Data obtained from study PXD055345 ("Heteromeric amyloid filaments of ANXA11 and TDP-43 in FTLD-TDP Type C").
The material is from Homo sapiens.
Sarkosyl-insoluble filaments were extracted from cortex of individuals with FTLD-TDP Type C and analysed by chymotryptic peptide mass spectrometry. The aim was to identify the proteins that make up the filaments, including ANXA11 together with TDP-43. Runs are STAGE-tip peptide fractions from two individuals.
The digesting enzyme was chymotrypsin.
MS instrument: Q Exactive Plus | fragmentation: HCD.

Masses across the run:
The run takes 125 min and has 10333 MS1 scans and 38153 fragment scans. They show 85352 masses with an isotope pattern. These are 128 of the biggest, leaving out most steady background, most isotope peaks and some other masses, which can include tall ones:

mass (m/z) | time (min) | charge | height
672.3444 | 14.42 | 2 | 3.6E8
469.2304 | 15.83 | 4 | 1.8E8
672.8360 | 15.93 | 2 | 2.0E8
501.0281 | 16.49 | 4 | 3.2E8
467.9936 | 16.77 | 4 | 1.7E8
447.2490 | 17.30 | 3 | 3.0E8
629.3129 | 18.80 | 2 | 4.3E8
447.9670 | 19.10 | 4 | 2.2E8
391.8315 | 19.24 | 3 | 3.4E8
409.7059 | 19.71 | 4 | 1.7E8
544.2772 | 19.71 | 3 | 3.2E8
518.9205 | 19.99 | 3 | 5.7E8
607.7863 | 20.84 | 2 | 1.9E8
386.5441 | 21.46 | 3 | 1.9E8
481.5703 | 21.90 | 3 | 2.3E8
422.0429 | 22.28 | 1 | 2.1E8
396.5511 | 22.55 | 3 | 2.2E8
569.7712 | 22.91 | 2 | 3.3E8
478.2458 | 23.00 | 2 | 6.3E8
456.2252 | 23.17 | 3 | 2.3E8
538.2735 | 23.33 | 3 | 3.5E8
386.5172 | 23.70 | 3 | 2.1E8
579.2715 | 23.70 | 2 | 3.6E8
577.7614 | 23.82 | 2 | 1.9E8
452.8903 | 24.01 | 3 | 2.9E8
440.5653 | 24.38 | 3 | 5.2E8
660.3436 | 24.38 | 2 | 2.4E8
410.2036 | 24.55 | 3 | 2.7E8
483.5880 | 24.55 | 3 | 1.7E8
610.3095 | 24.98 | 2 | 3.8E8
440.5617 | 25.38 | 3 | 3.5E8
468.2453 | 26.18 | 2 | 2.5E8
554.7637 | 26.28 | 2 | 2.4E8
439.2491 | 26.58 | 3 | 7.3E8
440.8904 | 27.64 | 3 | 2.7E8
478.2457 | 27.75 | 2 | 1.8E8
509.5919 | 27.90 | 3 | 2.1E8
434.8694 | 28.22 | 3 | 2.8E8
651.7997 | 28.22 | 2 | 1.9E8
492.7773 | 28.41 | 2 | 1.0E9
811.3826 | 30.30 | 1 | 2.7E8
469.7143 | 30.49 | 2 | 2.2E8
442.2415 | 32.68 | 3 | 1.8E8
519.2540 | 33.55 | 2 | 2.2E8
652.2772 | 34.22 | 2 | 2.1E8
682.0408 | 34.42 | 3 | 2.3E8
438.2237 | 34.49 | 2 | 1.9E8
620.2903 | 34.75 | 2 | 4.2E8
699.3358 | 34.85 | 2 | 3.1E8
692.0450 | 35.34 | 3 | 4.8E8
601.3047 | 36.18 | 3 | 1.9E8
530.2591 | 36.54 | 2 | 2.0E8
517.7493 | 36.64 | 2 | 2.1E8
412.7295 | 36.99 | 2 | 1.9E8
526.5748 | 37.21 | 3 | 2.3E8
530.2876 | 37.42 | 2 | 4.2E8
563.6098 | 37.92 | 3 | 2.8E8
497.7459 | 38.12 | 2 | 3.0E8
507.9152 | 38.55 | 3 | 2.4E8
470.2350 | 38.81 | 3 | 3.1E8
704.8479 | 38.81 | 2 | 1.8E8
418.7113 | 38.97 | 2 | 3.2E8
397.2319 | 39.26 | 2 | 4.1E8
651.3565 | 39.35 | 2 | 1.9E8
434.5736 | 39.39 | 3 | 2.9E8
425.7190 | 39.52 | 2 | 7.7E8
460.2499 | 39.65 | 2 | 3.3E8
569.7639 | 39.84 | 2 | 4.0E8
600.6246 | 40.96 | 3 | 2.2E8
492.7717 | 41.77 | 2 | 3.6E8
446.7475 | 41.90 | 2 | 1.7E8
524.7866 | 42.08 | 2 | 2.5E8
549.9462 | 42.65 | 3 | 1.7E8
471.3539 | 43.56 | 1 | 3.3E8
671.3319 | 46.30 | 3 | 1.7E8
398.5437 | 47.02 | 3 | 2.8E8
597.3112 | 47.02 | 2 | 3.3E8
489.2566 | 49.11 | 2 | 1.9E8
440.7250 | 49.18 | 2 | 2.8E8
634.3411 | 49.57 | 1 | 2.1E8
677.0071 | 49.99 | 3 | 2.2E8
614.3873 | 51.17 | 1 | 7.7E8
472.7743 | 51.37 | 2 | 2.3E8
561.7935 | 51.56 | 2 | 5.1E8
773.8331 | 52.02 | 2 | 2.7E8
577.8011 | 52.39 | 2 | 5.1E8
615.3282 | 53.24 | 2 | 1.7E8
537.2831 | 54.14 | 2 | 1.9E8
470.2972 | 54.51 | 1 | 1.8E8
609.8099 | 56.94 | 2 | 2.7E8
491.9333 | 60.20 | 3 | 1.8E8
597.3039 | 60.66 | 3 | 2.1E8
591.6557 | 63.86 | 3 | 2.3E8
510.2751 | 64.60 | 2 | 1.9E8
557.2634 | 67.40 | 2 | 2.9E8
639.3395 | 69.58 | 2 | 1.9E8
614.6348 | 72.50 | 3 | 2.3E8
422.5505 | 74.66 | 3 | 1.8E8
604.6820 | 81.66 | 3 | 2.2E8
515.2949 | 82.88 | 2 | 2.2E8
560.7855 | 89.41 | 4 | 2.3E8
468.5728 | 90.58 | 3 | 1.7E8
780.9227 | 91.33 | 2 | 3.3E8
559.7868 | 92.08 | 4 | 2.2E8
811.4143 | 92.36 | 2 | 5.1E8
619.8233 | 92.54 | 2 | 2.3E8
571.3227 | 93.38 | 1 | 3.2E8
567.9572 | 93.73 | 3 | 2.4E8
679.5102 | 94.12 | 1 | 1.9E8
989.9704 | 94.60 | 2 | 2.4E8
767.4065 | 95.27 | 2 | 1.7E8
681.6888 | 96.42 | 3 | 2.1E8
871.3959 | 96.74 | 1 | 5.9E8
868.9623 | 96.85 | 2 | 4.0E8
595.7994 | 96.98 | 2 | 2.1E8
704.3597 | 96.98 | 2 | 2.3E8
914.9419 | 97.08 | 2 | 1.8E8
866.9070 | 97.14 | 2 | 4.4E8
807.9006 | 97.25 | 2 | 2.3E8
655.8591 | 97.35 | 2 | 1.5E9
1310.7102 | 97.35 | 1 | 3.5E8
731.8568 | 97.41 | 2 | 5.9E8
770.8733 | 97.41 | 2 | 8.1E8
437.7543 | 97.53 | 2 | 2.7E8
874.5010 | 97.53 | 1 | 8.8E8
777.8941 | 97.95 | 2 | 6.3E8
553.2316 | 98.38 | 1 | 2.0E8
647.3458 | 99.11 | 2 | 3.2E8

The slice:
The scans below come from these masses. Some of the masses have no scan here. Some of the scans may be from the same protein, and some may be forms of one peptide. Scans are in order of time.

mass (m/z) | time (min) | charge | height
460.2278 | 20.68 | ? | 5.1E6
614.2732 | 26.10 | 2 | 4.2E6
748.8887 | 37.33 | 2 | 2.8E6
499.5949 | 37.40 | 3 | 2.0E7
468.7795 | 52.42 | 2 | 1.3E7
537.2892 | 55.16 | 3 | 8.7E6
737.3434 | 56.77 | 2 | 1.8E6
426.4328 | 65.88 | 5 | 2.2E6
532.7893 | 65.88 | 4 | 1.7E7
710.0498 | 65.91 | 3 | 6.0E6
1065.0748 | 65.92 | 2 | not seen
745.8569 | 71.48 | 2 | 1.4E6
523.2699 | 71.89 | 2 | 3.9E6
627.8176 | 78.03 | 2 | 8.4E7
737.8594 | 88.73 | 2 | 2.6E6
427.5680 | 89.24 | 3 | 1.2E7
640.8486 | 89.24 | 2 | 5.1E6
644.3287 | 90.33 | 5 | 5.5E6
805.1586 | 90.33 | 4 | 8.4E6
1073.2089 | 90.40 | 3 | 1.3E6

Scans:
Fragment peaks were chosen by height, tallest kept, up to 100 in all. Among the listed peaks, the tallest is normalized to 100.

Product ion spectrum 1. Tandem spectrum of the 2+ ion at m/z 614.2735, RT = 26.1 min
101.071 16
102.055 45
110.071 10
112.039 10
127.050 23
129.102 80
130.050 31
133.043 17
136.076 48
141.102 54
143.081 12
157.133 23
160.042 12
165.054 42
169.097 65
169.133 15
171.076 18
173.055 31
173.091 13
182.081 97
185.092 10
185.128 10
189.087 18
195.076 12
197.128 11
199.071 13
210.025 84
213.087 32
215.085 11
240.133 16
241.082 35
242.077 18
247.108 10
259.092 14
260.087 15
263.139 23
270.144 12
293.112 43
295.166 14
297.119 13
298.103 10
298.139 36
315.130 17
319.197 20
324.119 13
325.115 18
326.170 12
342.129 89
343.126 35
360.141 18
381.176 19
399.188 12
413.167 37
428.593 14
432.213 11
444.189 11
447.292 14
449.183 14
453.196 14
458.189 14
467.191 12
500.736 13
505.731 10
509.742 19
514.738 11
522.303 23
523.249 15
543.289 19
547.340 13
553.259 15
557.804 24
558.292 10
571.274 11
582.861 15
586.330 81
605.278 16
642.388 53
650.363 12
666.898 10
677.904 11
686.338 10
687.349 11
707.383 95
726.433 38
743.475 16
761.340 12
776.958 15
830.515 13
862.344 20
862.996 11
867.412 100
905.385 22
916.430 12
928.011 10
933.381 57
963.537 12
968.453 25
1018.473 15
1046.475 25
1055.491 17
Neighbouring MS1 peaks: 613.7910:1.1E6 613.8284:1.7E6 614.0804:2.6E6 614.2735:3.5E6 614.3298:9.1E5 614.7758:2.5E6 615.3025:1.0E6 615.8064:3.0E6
Interpreted peaks: 182.081 y1 | 295.166 y2 | 522.303 y4 | 650.363 y5 | 707.383 y6 | 867.412 y7 | 968.453 y8 | 1055.491 y9 | 173.055 b2 | 260.087 b3 | 862.344 b8 | 933.381 b9 | 467.191 b9 2+ | 1046.475 b10 | 242.077 b3-H2O | 343.126 b4-H2O | 458.189 b9-H2O 2+ | 905.385 a9 | 1018.473 a10 | 101.071 Q immonium | 133.043 C(cam) immonium | 136.076 Y immonium
Best match: GDSTC(cam)GQRAIY
Estimated confidence: 0.99

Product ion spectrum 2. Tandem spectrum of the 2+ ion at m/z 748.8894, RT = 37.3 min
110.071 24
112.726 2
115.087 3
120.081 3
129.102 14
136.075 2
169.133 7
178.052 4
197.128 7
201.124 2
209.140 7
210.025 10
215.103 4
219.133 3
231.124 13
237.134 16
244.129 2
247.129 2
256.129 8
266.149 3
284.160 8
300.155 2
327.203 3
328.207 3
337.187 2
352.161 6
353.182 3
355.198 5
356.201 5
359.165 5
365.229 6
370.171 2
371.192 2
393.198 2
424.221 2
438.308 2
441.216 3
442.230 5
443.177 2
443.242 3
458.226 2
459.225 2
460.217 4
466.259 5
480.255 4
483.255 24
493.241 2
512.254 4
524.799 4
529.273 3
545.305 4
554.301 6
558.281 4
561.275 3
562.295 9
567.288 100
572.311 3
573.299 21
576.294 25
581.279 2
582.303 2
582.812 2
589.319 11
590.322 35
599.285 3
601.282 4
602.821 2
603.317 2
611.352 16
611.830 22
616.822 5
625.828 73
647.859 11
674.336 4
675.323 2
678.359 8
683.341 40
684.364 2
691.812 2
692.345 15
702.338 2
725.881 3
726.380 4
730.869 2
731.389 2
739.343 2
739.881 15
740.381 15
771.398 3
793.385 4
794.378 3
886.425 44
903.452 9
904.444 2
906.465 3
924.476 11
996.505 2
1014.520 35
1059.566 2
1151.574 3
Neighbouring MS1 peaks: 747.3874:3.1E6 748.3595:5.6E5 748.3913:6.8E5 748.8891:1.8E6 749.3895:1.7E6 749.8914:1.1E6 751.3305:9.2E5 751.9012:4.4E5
Interpreted peaks: 247.129 y2 | 483.255 y4 | 611.352 y5 | 726.380 y6 | 924.476 y8 | 647.859 y11 2+ | 359.165 b3 | 460.217 b4 | 573.299 b5 | 771.398 b7 | 886.425 b8 | 1014.520 b9 | 1151.574 b10 | 576.294 b10 2+ | 625.828 b11 2+ | 683.341 b12 2+ | 906.465 y8-H2O | 996.505 b9-H2O | 567.288 b10-H2O 2+ | 616.822 b11-H2O 2+ | 674.336 b12-H2O 2+ | 545.305 a5 | 739.881 p-H2O 2+ | 740.381 p-NH3 2+ | 209.140 HV-CO internal | 215.103 VD internal | 237.134 HV internal | 244.129 DK internal | 352.161 HVD internal | 365.229 KHV internal | 442.230 PTDK internal | 480.255 DKHV internal | 678.359 PTDKHV internal | 110.071 H immonium
Best match: SDRTIPTDKHVDL
Estimated confidence: 0.99

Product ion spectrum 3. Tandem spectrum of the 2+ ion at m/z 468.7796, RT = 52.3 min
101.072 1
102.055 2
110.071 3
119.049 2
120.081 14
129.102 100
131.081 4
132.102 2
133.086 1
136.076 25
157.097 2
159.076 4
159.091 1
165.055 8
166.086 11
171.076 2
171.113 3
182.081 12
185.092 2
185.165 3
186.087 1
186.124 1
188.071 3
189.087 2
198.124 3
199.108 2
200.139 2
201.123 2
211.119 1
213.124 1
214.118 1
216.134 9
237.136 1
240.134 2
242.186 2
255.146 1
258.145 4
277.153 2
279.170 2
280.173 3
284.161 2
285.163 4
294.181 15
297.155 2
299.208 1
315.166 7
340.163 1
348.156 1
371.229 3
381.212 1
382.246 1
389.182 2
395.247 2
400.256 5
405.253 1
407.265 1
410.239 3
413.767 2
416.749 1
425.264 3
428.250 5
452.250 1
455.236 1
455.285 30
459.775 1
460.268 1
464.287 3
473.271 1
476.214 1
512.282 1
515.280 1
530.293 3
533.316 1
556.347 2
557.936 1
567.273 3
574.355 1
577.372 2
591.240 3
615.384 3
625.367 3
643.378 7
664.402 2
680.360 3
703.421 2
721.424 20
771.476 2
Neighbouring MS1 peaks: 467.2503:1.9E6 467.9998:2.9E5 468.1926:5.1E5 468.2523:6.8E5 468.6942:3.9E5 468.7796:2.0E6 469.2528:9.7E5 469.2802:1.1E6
Interpreted peaks: 166.086 y1 | 294.181 y2 | 407.265 y3 | 464.287 y4 | 577.372 y5 | 664.402 y6 | 721.424 y7 | 425.264 y8 2+ | 216.134 b2 | 473.271 b5 | 530.293 b6 | 643.378 b7 | 771.476 b8 | 277.153 y2-NH3 | 416.749 y8-NH3 2+ | 198.124 b2-H2O | 199.108 b2-NH3 | 255.146 b3-H2O | 512.282 b6-H2O | 625.367 b7-H2O | 615.384 a7 | 459.775 p-H2O 2+ | 460.268 p-NH3 2+ | 240.134 GSL-H2O internal | 258.145 GSL internal | 299.208 GIK internal | 315.166 GSLG internal | 371.229 SLGI internal | 120.081 F immonium
Best match: SKGSLGIKF
Estimated confidence: 0.99

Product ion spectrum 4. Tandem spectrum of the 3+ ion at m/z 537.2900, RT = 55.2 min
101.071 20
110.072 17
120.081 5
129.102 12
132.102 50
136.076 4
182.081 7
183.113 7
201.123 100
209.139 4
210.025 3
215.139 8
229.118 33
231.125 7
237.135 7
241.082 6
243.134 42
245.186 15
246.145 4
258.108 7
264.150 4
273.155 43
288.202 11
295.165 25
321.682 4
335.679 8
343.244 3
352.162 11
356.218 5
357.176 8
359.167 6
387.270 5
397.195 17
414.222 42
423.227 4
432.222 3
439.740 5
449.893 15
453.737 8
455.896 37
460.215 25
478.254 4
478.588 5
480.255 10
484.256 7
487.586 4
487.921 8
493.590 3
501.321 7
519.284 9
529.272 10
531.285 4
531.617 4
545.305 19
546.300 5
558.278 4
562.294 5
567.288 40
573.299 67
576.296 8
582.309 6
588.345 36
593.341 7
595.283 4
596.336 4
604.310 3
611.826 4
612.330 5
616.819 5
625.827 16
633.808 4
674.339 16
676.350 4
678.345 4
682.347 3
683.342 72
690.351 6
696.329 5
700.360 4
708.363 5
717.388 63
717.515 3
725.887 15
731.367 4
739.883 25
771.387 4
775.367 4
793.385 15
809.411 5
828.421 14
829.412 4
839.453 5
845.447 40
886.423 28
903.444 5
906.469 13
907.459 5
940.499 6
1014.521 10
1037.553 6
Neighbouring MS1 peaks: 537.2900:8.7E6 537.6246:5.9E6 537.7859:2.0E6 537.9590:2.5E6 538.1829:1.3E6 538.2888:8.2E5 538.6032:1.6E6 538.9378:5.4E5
Against scan 2, this peptide measures about 113.08 Da heavier. Recurring here: that scan's b3, b4, b5, b8, b9, b10 2+, b11 2+ and b12 2+. Shifted by that mass: scan 2's y4 to 596.336 (y5 here), y8 to 1037.553 (y9 here).
Interpreted peaks: 132.102 y1 | 245.186 y2 | 596.336 y5 | 1037.553 y9 | 519.284 y9 2+ | 359.167 b3 | 460.215 b4 | 573.299 b5 | 335.679 b6 2+ | 886.423 b8 | 1014.521 b9 | 576.296 b10 2+ | 625.827 b11 2+ | 683.342 b12 2+ | 739.883 b13 2+ | 567.288 b10-H2O 2+ | 616.819 b11-H2O 2+ | 674.339 b12-H2O 2+ | 731.367 b13-NH3 2+ | 432.222 a4 | 545.305 a5 | 531.285 p-H2O 3+ | 531.617 p-NH3 3+ | 352.162 HVD internal | 480.255 DKHV internal | 110.072 H immonium
Best match: SDRTIPTDKHVDLL
Estimated confidence: 0.99
Another precursor seems to contribute: DLQESNVRL/2 at m/z 537.28, with 229.118 b2 | 288.202 y2 | 357.176 b3 | 387.270 y3 | 588.345 y5 | 717.388 y6 | 845.447 y7

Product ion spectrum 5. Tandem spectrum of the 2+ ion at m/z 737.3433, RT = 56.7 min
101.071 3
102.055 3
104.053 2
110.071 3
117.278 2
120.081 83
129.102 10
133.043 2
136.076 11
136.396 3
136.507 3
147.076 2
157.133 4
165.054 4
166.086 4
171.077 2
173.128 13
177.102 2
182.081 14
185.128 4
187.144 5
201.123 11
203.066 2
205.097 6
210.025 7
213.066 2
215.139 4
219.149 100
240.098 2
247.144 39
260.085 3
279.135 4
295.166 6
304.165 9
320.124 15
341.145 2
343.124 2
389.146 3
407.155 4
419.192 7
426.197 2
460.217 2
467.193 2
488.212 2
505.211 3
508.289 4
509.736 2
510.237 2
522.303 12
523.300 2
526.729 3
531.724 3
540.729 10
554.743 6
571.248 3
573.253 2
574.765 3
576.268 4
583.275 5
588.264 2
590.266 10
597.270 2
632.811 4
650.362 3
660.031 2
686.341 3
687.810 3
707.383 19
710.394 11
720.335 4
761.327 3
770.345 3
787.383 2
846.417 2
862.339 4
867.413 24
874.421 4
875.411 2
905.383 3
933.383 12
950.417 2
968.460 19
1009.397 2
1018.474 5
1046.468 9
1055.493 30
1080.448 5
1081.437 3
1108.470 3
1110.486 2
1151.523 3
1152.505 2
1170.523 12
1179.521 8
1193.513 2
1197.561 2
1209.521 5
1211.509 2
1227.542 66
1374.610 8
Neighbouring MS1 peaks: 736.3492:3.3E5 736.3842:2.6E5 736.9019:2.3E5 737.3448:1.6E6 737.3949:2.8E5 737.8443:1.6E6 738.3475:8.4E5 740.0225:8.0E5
Compared with scan 1, this peptide measures about 246.14 Da heavier. The peaks in common include that scan's y1, y2, y4, y5, y6, y7, y8 and y9. Moved by the same mass, divided by the ion's charge: that scan's b2 to 419.192 (b4 here), b9 to 1179.521 (b11 here), b9 2+ to 590.266 (b11 2+ here).
Interpreted peaks: 182.081 y1 | 295.166 y2 | 522.303 y4 | 650.362 y5 | 707.383 y6 | 867.413 y7 | 968.460 y8 | 1055.493 y9 | 1170.523 y10 | 1227.542 y11 | 1374.610 y12 | 687.810 y12 2+ | 247.144 b2 | 304.165 b3 | 419.192 b4 | 554.743 b10 2+ | 1179.521 b11 | 590.266 b11 2+ | 1152.505 y10-H2O | 1209.521 y11-H2O | 488.212 b5-H2O | 219.149 a2 | 1151.523 a11 | 157.133 AI-CO internal | 177.102 FG-CO internal | 185.128 AI internal | 203.066 DS internal | 205.097 FG internal | 260.085 GDS internal | 320.124 FGD internal | 407.155 FGDS internal | 101.071 Q immonium | 120.081 F immonium | 133.043 C(cam) immonium | 136.076 Y immonium
Best match: VFGDSTC(cam)GQRAIY
Estimated confidence: 0.99

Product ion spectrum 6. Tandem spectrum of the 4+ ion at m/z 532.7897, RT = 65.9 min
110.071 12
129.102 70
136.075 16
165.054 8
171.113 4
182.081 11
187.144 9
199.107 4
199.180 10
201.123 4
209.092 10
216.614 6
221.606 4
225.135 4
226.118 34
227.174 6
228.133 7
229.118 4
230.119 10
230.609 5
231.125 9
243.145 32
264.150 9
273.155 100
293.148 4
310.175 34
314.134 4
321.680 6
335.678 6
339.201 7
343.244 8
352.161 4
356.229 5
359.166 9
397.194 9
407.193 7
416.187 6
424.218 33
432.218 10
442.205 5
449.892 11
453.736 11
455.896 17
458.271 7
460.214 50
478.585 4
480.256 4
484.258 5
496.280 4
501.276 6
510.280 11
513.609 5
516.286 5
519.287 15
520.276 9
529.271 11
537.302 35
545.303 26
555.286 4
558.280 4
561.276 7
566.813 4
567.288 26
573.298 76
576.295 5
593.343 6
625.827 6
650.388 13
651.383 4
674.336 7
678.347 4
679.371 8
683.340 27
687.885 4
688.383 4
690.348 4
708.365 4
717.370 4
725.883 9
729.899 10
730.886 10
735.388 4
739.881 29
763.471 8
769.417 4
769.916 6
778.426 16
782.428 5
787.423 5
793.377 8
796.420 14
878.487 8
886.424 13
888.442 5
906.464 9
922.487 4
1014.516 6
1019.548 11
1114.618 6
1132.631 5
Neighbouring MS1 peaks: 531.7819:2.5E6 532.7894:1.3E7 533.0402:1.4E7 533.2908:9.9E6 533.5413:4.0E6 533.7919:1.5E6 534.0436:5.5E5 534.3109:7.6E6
Against scan 4, this peptide measures about 518.28 Da heavier. The peaks in common include scan 4's b5, b6 2+, b8, b9, b10 2+, b11 2+, b12 2+ and b13 2+. Moved by the same mass, divided by the ion's charge: scan 4's y1 to 650.388 (y5 here), y2 to 763.471 (y6 here), y5 to 1114.618 (y9 here), y9 2+ to 778.426 (y13 2+ here).
Interpreted peaks: 182.081 y1 | 310.175 y2 | 424.218 y3 | 537.302 y4 | 650.388 y5 | 763.471 y6 | 1114.618 y9 | 679.371 y11 2+ | 729.899 y12 2+ | 778.426 y13 2+ | 519.287 y13 3+ | 359.166 b3 | 460.214 b4 | 230.609 b4 2+ | 573.298 b5 | 335.678 b6 2+ | 886.424 b8 | 1014.516 b9 | 576.295 b10 2+ | 625.827 b11 2+ | 683.340 b12 2+ | 455.896 b12 3+ | 739.881 b13 2+ | 796.420 b14 2+ | 293.148 y2-NH3 | 407.193 y3-NH3 | 520.276 y4-NH3 | 769.417 y13-H2O 2+ | 769.916 y13-NH3 2+ | 442.205 b4-H2O | 221.606 b4-H2O 2+ | 555.286 b5-H2O | 567.288 b10-H2O 2+ | 674.336 b12-H2O 2+ | 787.423 b14-H2O 2+ | 432.218 a4 | 545.303 a5 | 171.113 PT-CO internal | 199.107 PT internal | 199.180 LL-CO internal | 201.123 DL-CO internal | 227.174 LL internal | 228.133 IN internal | 229.118 DL internal | 243.145 NK internal | 314.134 PTD internal | 352.161 HVD internal | 356.229 INK internal | 480.256 DKHV internal | 110.071 H immonium | 136.075 Y immonium
Best match: SDRTIPTDKHVDLLINKY
Estimated confidence: 0.99

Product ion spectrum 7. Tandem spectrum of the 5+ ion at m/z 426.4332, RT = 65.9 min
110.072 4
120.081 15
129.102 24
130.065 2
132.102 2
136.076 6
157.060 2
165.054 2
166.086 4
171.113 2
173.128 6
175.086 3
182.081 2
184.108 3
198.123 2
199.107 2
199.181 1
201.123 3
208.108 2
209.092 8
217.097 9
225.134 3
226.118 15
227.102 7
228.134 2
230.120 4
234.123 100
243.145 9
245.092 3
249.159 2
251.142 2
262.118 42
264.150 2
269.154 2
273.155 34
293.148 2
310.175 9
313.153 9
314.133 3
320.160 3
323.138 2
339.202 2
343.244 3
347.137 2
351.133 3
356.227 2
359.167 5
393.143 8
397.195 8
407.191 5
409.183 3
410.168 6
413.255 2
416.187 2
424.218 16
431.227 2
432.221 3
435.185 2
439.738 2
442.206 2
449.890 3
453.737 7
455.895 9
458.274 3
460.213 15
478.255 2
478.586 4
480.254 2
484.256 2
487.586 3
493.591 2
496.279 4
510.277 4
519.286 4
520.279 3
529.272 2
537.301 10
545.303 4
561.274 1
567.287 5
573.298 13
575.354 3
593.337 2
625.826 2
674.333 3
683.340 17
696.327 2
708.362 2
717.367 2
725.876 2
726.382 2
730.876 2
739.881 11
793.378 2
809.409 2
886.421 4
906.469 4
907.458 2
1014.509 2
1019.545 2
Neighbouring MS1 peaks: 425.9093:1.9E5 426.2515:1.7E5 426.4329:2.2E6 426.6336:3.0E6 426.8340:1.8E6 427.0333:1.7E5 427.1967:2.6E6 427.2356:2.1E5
The same neutral mass as scan 6, at another charge and at about the same time. Recurring here: that scan's b12 2+, b12 3+, b13 2+, y1, y2, y3, y4 and y13 3+.
Interpreted peaks: 182.081 y1 | 310.175 y2 | 424.218 y3 | 537.301 y4 | 269.154 y4 2+ | 519.286 y13 3+ | 359.167 b3 | 460.213 b4 | 573.298 b5 | 886.421 b8 | 1014.509 b9 | 625.826 b11 2+ | 683.340 b12 2+ | 455.895 b12 3+ | 739.881 b13 2+ | 493.591 b13 3+ | 293.148 y2-NH3 | 407.191 y3-NH3 | 520.279 y4-NH3 | 442.206 b4-H2O | 567.287 b10-H2O 2+ | 674.333 b12-H2O 2+ | 730.876 b13-H2O 2+ | 432.221 a4 | 545.303 a5 | 314.133 PTD internal | 356.227 INK internal | 480.254 DKHV internal | 110.072 H immonium | 136.076 Y immonium
Best match: SDRTIPTDKHVDLLINKY
Estimated confidence: 0.99

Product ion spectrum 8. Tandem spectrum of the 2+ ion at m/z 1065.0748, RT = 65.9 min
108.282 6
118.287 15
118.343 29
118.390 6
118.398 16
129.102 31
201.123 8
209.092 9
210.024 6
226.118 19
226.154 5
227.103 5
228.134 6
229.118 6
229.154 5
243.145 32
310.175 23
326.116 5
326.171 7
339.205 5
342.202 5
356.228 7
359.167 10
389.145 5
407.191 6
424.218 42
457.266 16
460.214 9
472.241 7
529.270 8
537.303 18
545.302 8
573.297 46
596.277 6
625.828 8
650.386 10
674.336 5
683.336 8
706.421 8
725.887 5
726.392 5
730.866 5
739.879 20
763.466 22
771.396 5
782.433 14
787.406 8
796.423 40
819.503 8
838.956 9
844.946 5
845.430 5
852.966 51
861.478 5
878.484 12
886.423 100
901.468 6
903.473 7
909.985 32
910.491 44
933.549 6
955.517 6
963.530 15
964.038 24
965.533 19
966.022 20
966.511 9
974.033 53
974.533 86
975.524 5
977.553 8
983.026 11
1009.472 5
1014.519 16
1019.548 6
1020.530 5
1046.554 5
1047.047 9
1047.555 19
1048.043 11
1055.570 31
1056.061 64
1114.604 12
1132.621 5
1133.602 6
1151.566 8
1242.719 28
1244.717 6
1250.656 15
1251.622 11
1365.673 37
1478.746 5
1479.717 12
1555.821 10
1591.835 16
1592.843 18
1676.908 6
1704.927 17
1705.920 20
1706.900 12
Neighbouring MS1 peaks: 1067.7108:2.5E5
Interpreted peaks: 310.175 y2 | 424.218 y3 | 537.303 y4 | 650.386 y5 | 763.466 y6 | 878.484 y7 | 977.553 y8 | 1242.719 y10 | 1555.821 y13 | 963.530 y16 2+ | 359.167 b3 | 460.214 b4 | 573.297 b5 | 771.396 b7 | 886.423 b8 | 1014.519 b9 | 1151.566 b10 | 1250.656 b11 | 625.828 b11 2+ | 1365.673 b12 | 683.336 b12 2+ | 1478.746 b13 | 739.879 b13 2+ | 1591.835 b14 | 796.423 b14 2+ | 1704.927 b15 | 852.966 b15 2+ | 909.985 b16 2+ | 974.033 b17 2+ | 407.191 y3-NH3 | 861.478 y7-NH3 | 674.336 b12-H2O 2+ | 730.866 b13-H2O 2+ | 787.406 b14-H2O 2+ | 901.468 b16-NH3 2+ | 965.533 b17-NH3 2+ | 545.302 a5 | 1055.570 p-H2O 2+ | 1056.061 p-NH3 2+ | 201.123 DL-CO internal | 228.134 IN internal | 229.118 DL internal | 243.145 NK internal | 342.202 DLL internal | 356.228 INK internal | 910.491 b16 2+ isotope | 964.038 y16 2+ isotope | 974.533 b17 2+ isotope | 1592.843 b14 isotope | 1705.920 b15 isotope
Best match: SDRTIPTDKHVDLLINKY via the M+1 peak
Estimated confidence: 0.99

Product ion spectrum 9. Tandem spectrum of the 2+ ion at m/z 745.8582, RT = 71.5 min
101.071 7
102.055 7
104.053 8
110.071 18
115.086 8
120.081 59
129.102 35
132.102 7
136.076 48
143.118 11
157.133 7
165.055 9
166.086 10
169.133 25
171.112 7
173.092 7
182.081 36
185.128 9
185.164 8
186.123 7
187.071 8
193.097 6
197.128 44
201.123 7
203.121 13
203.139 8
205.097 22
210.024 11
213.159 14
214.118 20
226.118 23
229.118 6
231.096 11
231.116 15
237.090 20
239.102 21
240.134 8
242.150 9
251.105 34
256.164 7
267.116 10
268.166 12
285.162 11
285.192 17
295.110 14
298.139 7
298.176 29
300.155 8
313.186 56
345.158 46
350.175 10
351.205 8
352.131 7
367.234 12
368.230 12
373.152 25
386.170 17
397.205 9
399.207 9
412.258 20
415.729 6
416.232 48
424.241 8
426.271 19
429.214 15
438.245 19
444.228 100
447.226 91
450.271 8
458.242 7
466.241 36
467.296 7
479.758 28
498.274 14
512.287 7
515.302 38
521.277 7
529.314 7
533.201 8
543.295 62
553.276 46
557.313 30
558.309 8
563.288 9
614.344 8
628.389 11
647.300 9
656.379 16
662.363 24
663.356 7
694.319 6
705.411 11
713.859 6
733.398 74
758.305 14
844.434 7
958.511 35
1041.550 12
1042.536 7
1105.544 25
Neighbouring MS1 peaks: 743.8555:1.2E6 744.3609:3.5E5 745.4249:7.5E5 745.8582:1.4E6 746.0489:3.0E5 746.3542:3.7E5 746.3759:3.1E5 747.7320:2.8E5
Interpreted peaks: 182.081 y1 | 239.102 y2 | 386.170 y3 | 533.201 y4 | 171.112 b2 | 466.241 b5 | 563.288 b6 | 662.363 b7 | 733.398 b8 | 415.729 b9 2+ | 958.511 b10 | 479.758 b10 2+ | 1105.544 b11 | 553.276 b11 2+ | 694.319 y6-CH4SO | 240.134 b3-H2O | 1041.550 b11-CH4SO | 143.118 a2 | 438.245 a5 | 713.859 p-CH4SO 2+ | 268.166 PVA internal | 352.131 M(ox)FG internal | 373.152 PQM(ox) internal | 101.071 Q immonium | 104.053 M immonium | 110.071 H immonium | 120.081 F immonium | 136.076 Y immonium
Best match: GLSAHPVAPQM(ox)FGY
Estimated confidence: 0.99

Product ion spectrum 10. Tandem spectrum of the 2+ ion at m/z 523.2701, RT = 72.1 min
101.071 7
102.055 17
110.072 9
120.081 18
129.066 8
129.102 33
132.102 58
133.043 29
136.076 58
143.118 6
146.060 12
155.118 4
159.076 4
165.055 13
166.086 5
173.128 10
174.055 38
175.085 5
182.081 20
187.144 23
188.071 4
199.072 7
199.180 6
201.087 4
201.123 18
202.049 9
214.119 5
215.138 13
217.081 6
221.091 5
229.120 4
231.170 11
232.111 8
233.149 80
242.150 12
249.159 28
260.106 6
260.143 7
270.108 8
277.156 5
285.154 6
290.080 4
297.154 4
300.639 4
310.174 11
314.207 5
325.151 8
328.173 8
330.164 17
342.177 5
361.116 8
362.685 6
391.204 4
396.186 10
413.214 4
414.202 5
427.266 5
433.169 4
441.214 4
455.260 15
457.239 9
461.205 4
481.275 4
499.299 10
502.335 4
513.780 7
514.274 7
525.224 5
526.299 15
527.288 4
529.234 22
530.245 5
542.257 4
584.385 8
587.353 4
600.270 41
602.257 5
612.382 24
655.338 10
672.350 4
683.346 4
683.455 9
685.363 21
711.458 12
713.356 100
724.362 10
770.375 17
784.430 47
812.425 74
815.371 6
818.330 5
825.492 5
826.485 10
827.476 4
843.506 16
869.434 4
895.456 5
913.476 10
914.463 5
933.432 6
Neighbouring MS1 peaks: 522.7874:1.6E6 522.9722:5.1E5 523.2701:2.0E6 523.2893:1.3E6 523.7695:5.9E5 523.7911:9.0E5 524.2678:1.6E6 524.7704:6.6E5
Interpreted peaks: 132.102 y1 | 231.170 y2 | 391.204 y3 | 242.150 b2 | 455.260 b5 | 526.299 b6 | 655.338 b7 | 815.371 b8 | 427.266 a5 | 101.071 Q immonium | 102.055 E immonium | 133.043 C(cam) immonium
Best match: IQGGVAEC(cam)VL
Estimated confidence: 0.90

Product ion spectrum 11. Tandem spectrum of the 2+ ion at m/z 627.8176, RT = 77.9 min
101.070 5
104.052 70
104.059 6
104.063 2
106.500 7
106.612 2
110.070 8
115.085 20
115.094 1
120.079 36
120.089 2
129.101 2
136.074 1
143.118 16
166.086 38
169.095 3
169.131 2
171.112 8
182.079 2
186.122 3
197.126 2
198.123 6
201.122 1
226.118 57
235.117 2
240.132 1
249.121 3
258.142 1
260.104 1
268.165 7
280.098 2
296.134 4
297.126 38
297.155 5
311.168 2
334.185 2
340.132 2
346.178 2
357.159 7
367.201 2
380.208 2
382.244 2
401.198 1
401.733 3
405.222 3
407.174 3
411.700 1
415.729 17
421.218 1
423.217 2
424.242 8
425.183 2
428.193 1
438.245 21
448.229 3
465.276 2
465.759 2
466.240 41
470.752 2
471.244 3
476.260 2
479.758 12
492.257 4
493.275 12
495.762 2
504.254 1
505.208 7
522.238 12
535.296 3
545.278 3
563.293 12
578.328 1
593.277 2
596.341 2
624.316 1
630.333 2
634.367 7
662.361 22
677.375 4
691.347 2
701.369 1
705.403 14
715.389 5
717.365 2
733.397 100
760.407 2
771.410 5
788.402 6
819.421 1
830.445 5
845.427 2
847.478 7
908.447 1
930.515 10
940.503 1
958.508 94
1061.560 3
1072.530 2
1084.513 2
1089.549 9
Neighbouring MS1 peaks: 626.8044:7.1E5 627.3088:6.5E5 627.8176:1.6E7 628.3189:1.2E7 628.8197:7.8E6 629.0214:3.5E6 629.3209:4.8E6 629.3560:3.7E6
Against scan 9, the neutral mass is about 236.08 Da lighter. Recurring here: that scan's b2, b5, b6, b7, b8, b9 2+, b10 and b10 2+. Shifted by that mass: that scan's y4 to 297.126 (y2 here).
Interpreted peaks: 166.086 y1 | 297.126 y2 | 425.183 y3 | 522.238 y4 | 593.277 y5 | 1084.513 y10 | 171.112 b2 | 258.142 b3 | 466.240 b5 | 563.293 b6 | 662.361 b7 | 733.397 b8 | 367.201 b8 2+ | 830.445 b9 | 415.729 b9 2+ | 958.508 b10 | 479.758 b10 2+ | 1089.549 b11 | 545.278 b11 2+ | 407.174 y3-H2O | 505.208 y4-NH3 | 240.132 b3-H2O | 311.168 b4-H2O | 448.229 b5-H2O | 715.389 b8-H2O | 940.503 b10-H2O | 470.752 b10-H2O 2+ | 471.244 b10-NH3 2+ | 1072.530 b11-NH3 | 143.118 a2 | 438.245 a5 | 535.296 a6 | 634.367 a7 | 705.403 a8 | 930.515 a10 | 1061.560 a11 | 169.095 AP internal | 169.131 PV-CO internal | 197.126 PV internal | 198.123 PQ-CO internal | 201.122 LS internal | 226.118 PQ internal | 235.117 HP internal | 260.104 QM internal | 268.165 PVA internal | 296.134 SAH internal | 297.155 APQ internal | 334.185 HPV internal | 357.159 PQM internal | 405.222 AHPV internal | 428.193 APQM internal | 493.275 PVAPQ internal | 624.316 PVAPQM internal | 101.070 Q immonium | 104.052 M immonium | 110.070 H immonium | 120.079 F immonium
Best match: GLSAHPVAPQMF
Estimated confidence: 0.99

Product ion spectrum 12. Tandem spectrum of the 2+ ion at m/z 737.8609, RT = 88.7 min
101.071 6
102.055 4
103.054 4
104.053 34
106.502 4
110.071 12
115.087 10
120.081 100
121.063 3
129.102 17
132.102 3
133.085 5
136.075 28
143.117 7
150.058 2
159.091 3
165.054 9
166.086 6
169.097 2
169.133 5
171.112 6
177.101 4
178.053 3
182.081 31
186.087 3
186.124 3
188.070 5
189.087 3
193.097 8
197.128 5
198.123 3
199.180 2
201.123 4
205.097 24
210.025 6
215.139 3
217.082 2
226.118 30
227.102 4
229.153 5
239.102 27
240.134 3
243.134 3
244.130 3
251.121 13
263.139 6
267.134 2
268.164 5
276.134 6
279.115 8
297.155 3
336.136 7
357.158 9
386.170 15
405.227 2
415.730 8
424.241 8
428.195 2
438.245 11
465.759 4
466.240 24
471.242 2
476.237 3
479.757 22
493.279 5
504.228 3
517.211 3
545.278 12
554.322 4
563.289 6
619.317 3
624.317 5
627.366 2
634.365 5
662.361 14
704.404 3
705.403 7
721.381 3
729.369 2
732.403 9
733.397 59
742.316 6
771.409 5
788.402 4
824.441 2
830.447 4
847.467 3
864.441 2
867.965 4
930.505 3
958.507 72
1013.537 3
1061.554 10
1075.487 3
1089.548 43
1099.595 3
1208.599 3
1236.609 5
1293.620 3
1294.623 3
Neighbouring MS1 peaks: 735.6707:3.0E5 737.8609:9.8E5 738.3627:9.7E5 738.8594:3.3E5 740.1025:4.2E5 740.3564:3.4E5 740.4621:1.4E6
Compared with scan 9, this peptide measures about 15.99 Da lighter. The peaks in common include scan 9's b7, b8, b9 2+, b10, b10 2+, y1, y2 and y3. Shifted by that mass, divided by the ion's charge: scan 9's b11 to 1089.548, b11 2+ to 545.278, y4 to 517.211.
Interpreted peaks: 182.081 y1 | 239.102 y2 | 386.170 y3 | 517.211 y4 | 742.316 y6 | 171.112 b2 | 466.240 b5 | 563.289 b6 | 662.361 b7 | 733.397 b8 | 830.447 b9 | 415.730 b9 2+ | 958.507 b10 | 479.757 b10 2+ | 1089.548 b11 | 545.278 b11 2+ | 1236.609 b12 | 240.134 b3-H2O | 471.242 b10-NH3 2+ | 143.117 a2 | 438.245 a5 | 634.365 a7 | 705.403 a8 | 1061.554 a11 | 169.097 AP internal | 169.133 PV-CO internal | 177.101 FG-CO internal | 197.128 PV internal | 198.123 PQ-CO internal | 201.123 LS internal | 205.097 FG internal | 226.118 PQ internal | 251.121 MF-CO internal | 268.164 PVA internal | 279.115 MF internal | 297.155 APQ internal | 336.136 MFG internal | 357.158 PQM internal | 428.195 APQM internal | 493.279 PVAPQ internal | 504.228 PQMF internal | 624.317 PVAPQM internal | 101.071 Q immonium | 104.053 M immonium | 110.071 H immonium | 120.081 F immonium | 136.075 Y immonium
Best match: GLSAHPVAPQMFGY
Estimated confidence: 0.99

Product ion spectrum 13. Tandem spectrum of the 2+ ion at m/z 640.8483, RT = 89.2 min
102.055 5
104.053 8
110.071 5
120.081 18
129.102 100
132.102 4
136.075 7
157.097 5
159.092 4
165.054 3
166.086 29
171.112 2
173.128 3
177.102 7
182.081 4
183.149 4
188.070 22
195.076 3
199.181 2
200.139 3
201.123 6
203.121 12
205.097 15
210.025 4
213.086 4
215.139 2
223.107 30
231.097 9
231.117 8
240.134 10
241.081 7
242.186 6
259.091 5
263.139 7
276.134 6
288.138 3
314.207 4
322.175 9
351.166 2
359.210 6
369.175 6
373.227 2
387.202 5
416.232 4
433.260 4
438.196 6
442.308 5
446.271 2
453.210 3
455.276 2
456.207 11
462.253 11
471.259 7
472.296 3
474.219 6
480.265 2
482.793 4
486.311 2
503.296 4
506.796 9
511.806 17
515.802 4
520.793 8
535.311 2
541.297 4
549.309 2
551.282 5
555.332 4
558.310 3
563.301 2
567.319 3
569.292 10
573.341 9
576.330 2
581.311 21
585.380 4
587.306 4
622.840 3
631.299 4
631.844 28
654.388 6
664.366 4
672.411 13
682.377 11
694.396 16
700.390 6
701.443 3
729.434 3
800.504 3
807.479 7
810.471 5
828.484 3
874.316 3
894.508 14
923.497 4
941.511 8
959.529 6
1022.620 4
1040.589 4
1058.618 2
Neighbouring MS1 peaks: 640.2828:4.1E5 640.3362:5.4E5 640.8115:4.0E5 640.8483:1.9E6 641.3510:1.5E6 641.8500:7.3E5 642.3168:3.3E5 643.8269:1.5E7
Interpreted peaks: 166.086 y1 | 223.107 y2 | 322.175 y3 | 453.210 y4 | 581.311 y5 | 694.396 y6 | 807.479 y7 | 894.508 y8 | 1022.620 y9 | 511.806 y9 2+ | 576.330 y10 2+ | 259.091 b2 | 474.219 b4 | 587.306 b5 | 700.390 b6 | 828.484 b7 | 959.529 b8 | 480.265 b8 2+ | 558.310 b10 2+ | 205.097 y2-H2O | 503.296 y9-NH3 2+ | 567.319 y10-H2O 2+ | 241.081 b2-H2O | 369.175 b3-H2O | 456.207 b4-H2O | 569.292 b5-H2O | 682.377 b6-H2O | 810.471 b7-H2O | 941.511 b8-H2O | 471.259 b8-H2O 2+ | 1040.589 b9-H2O | 520.793 b9-H2O 2+ | 549.309 b10-H2O 2+ | 102.055 a1 | 231.097 a2 | 631.844 p-H2O 2+ | 129.102 VG-CO internal | 157.097 VG internal | 173.128 SI-CO internal | 201.123 SI internal | 203.121 MV-CO internal | 231.117 MV internal | 242.186 IK internal | 288.138 MVG internal | 314.207 SII internal | 359.210 KMV internal | 373.227 IKM internal | 416.232 KMVG internal | 472.296 IKMV internal | 486.311 IIKM internal | 104.053 M immonium | 120.081 F immonium
Best match: EEKSIIKMVGF
Estimated confidence: 0.99

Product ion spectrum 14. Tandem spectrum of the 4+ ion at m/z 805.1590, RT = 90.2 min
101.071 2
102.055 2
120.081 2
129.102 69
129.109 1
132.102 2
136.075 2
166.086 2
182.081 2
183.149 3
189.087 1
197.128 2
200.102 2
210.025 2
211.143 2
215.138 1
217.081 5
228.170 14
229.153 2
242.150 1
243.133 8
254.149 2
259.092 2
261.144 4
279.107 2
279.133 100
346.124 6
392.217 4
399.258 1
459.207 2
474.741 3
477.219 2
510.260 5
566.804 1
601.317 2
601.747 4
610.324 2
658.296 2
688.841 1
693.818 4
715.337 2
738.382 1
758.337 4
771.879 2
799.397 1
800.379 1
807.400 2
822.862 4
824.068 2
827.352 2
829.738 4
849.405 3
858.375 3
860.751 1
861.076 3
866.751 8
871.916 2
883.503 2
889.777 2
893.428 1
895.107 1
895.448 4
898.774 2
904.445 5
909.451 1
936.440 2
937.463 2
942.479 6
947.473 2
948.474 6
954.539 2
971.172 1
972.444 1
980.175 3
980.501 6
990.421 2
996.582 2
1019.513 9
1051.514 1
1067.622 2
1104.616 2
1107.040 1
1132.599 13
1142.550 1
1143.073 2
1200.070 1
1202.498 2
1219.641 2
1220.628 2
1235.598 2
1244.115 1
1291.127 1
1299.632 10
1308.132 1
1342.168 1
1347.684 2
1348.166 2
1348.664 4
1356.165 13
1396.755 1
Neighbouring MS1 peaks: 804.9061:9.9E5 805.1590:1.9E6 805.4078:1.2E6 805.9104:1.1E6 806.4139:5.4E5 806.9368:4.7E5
Interpreted peaks: 182.081 y1 | 279.133 y2 | 392.217 y3 | 228.170 b2 | 715.337 b13 2+ | 771.879 b14 2+ | 807.400 b15 2+ | 871.916 b16 2+ | 936.440 b17 2+ | 1220.628 b23 2+ | 942.479 b27 3+ | 980.175 b28 3+ | 211.143 b2-NH3 | 101.071 Q immonium | 102.055 E immonium | 136.075 Y immonium | 980.501 b28 3+ isotope
Best match: VKPGAENSRDYPDLAEEAGKKALADAQIPY via the M+1 peak
Estimated confidence: 0.85
Alternatives: anything else (prob. 0.15)

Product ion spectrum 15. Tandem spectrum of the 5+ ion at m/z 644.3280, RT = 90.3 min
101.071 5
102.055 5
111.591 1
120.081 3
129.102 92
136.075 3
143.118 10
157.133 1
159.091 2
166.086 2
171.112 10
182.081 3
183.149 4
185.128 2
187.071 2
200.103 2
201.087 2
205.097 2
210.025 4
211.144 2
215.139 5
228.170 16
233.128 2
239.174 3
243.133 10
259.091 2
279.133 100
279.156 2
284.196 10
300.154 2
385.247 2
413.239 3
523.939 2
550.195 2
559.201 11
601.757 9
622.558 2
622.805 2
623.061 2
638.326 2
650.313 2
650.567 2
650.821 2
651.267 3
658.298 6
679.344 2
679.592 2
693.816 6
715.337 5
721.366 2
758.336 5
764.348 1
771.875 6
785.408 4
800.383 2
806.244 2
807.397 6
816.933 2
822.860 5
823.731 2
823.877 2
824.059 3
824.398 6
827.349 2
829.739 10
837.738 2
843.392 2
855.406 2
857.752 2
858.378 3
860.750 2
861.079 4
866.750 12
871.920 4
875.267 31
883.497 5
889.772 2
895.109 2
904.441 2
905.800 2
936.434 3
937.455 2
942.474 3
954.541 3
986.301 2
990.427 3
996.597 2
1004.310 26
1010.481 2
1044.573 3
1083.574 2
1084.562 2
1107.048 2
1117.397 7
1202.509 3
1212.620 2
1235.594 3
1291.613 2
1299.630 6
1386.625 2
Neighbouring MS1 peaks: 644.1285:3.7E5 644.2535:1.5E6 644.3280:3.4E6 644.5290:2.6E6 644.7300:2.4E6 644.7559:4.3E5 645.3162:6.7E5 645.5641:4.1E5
Interpreted peaks: 182.081 y1 | 279.133 y2 | 228.170 b2 | 715.337 b13 2+ | 771.875 b14 2+ | 807.397 b15 2+ | 871.920 b16 2+ | 936.434 b17 2+ | 942.474 b27 3+ | 211.144 b2-NH3 | 679.344 b7-NH3 | 300.154 DLA internal | 101.071 Q immonium | 102.055 E immonium | 136.075 Y immonium
Best match: VKPGAENSRDYPDLAEEAGKKALADAQIPY via the M+1 peak
Estimated confidence: 0.85
Alternatives: anything else (prob. 0.15)

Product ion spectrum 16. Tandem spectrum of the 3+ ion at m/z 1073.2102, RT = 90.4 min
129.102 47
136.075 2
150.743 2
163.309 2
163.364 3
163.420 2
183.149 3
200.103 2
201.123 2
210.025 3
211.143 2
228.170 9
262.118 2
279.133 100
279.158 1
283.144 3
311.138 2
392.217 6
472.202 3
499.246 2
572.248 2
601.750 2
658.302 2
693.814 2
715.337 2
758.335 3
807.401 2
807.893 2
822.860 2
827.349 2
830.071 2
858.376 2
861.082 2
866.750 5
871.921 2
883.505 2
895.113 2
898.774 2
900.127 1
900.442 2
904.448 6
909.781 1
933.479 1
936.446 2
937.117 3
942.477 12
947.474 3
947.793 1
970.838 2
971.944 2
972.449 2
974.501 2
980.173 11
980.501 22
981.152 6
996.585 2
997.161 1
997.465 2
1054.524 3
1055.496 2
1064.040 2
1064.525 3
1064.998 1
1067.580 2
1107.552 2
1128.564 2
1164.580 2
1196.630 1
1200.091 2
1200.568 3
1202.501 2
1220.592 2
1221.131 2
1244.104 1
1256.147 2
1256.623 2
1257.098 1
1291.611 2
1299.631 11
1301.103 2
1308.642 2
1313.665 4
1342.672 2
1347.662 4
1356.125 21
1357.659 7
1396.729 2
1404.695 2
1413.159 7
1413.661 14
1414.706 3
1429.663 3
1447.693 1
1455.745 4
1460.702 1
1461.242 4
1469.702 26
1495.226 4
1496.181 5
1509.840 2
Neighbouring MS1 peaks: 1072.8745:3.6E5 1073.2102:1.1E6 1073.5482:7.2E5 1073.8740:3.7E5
Interpreted peaks: 279.133 y2 | 392.217 y3 | 1495.226 y28 2+ | 997.161 y28 3+ | 228.170 b2 | 1054.524 b10 | 1429.663 b13 | 715.337 b13 2+ | 807.401 b15 2+ | 871.921 b16 2+ | 936.446 b17 2+ | 1064.525 b20 2+ | 1128.564 b21 2+ | 1256.147 b24 2+ | 1313.665 b25 2+ | 211.143 b2-NH3 | 1200.568 b11-NH3 | 1055.496 b20-H2O 2+ | 1404.695 b27-NH3 2+ | 1461.242 b28-NH3 2+ | 136.075 Y immonium
Best match: VKPGAENSRDYPDLAEEAGKKALADAQIPY via the M+1 peak
Estimated confidence: 0.90

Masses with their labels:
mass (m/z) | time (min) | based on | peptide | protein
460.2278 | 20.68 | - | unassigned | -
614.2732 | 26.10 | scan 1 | GDSTC(cam)GQRAIY | SCP2
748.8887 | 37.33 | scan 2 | SDRTIPTDKHVDL | SCP2
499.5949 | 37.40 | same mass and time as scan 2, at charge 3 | SDRTIPTDKHVDL | SCP2
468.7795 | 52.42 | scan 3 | SKGSLGIKF | SCP2
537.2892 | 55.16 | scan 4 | SDRTIPTDKHVDLL | SCP2
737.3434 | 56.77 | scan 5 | VFGDSTC(cam)GQRAIY | SCP2
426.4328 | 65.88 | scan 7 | SDRTIPTDKHVDLLINKY | SCP2
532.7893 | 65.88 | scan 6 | SDRTIPTDKHVDLLINKY | SCP2
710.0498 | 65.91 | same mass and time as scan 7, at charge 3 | SDRTIPTDKHVDLLINKY | SCP2
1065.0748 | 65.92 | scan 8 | SDRTIPTDKHVDLLINKY via the M+1 peak | SCP2
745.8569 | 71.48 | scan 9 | GLSAHPVAPQM(ox)FGY | SCP2
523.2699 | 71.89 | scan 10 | IQGGVAEC(cam)VL | SCP2
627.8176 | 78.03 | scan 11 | GLSAHPVAPQMF | SCP2
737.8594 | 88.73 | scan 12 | GLSAHPVAPQMFGY | SCP2
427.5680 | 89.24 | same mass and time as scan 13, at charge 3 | EEKSIIKMVGF | SCP2
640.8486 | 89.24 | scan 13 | EEKSIIKMVGF | SCP2
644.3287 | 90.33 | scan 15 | VKPGAENSRDYPDLAEEAGKKALADAQIPY via the M+1 peak | SCP2
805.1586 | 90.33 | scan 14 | VKPGAENSRDYPDLAEEAGKKALADAQIPY via the M+1 peak | SCP2
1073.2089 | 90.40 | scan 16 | VKPGAENSRDYPDLAEEAGKKALADAQIPY via the M+1 peak | SCP2

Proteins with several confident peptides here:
- Scans 1, 2, 3, 4, 5, 6, 7, 8, 9, 10, 11, 12, 13, 14, 15 and 16: 11 peptides of Sterol carrier protein 2 (SCP2, P22307). These scans cover residues 25-54, 65-77, 108-117, 125-165 and 268-278 of its 547 residues.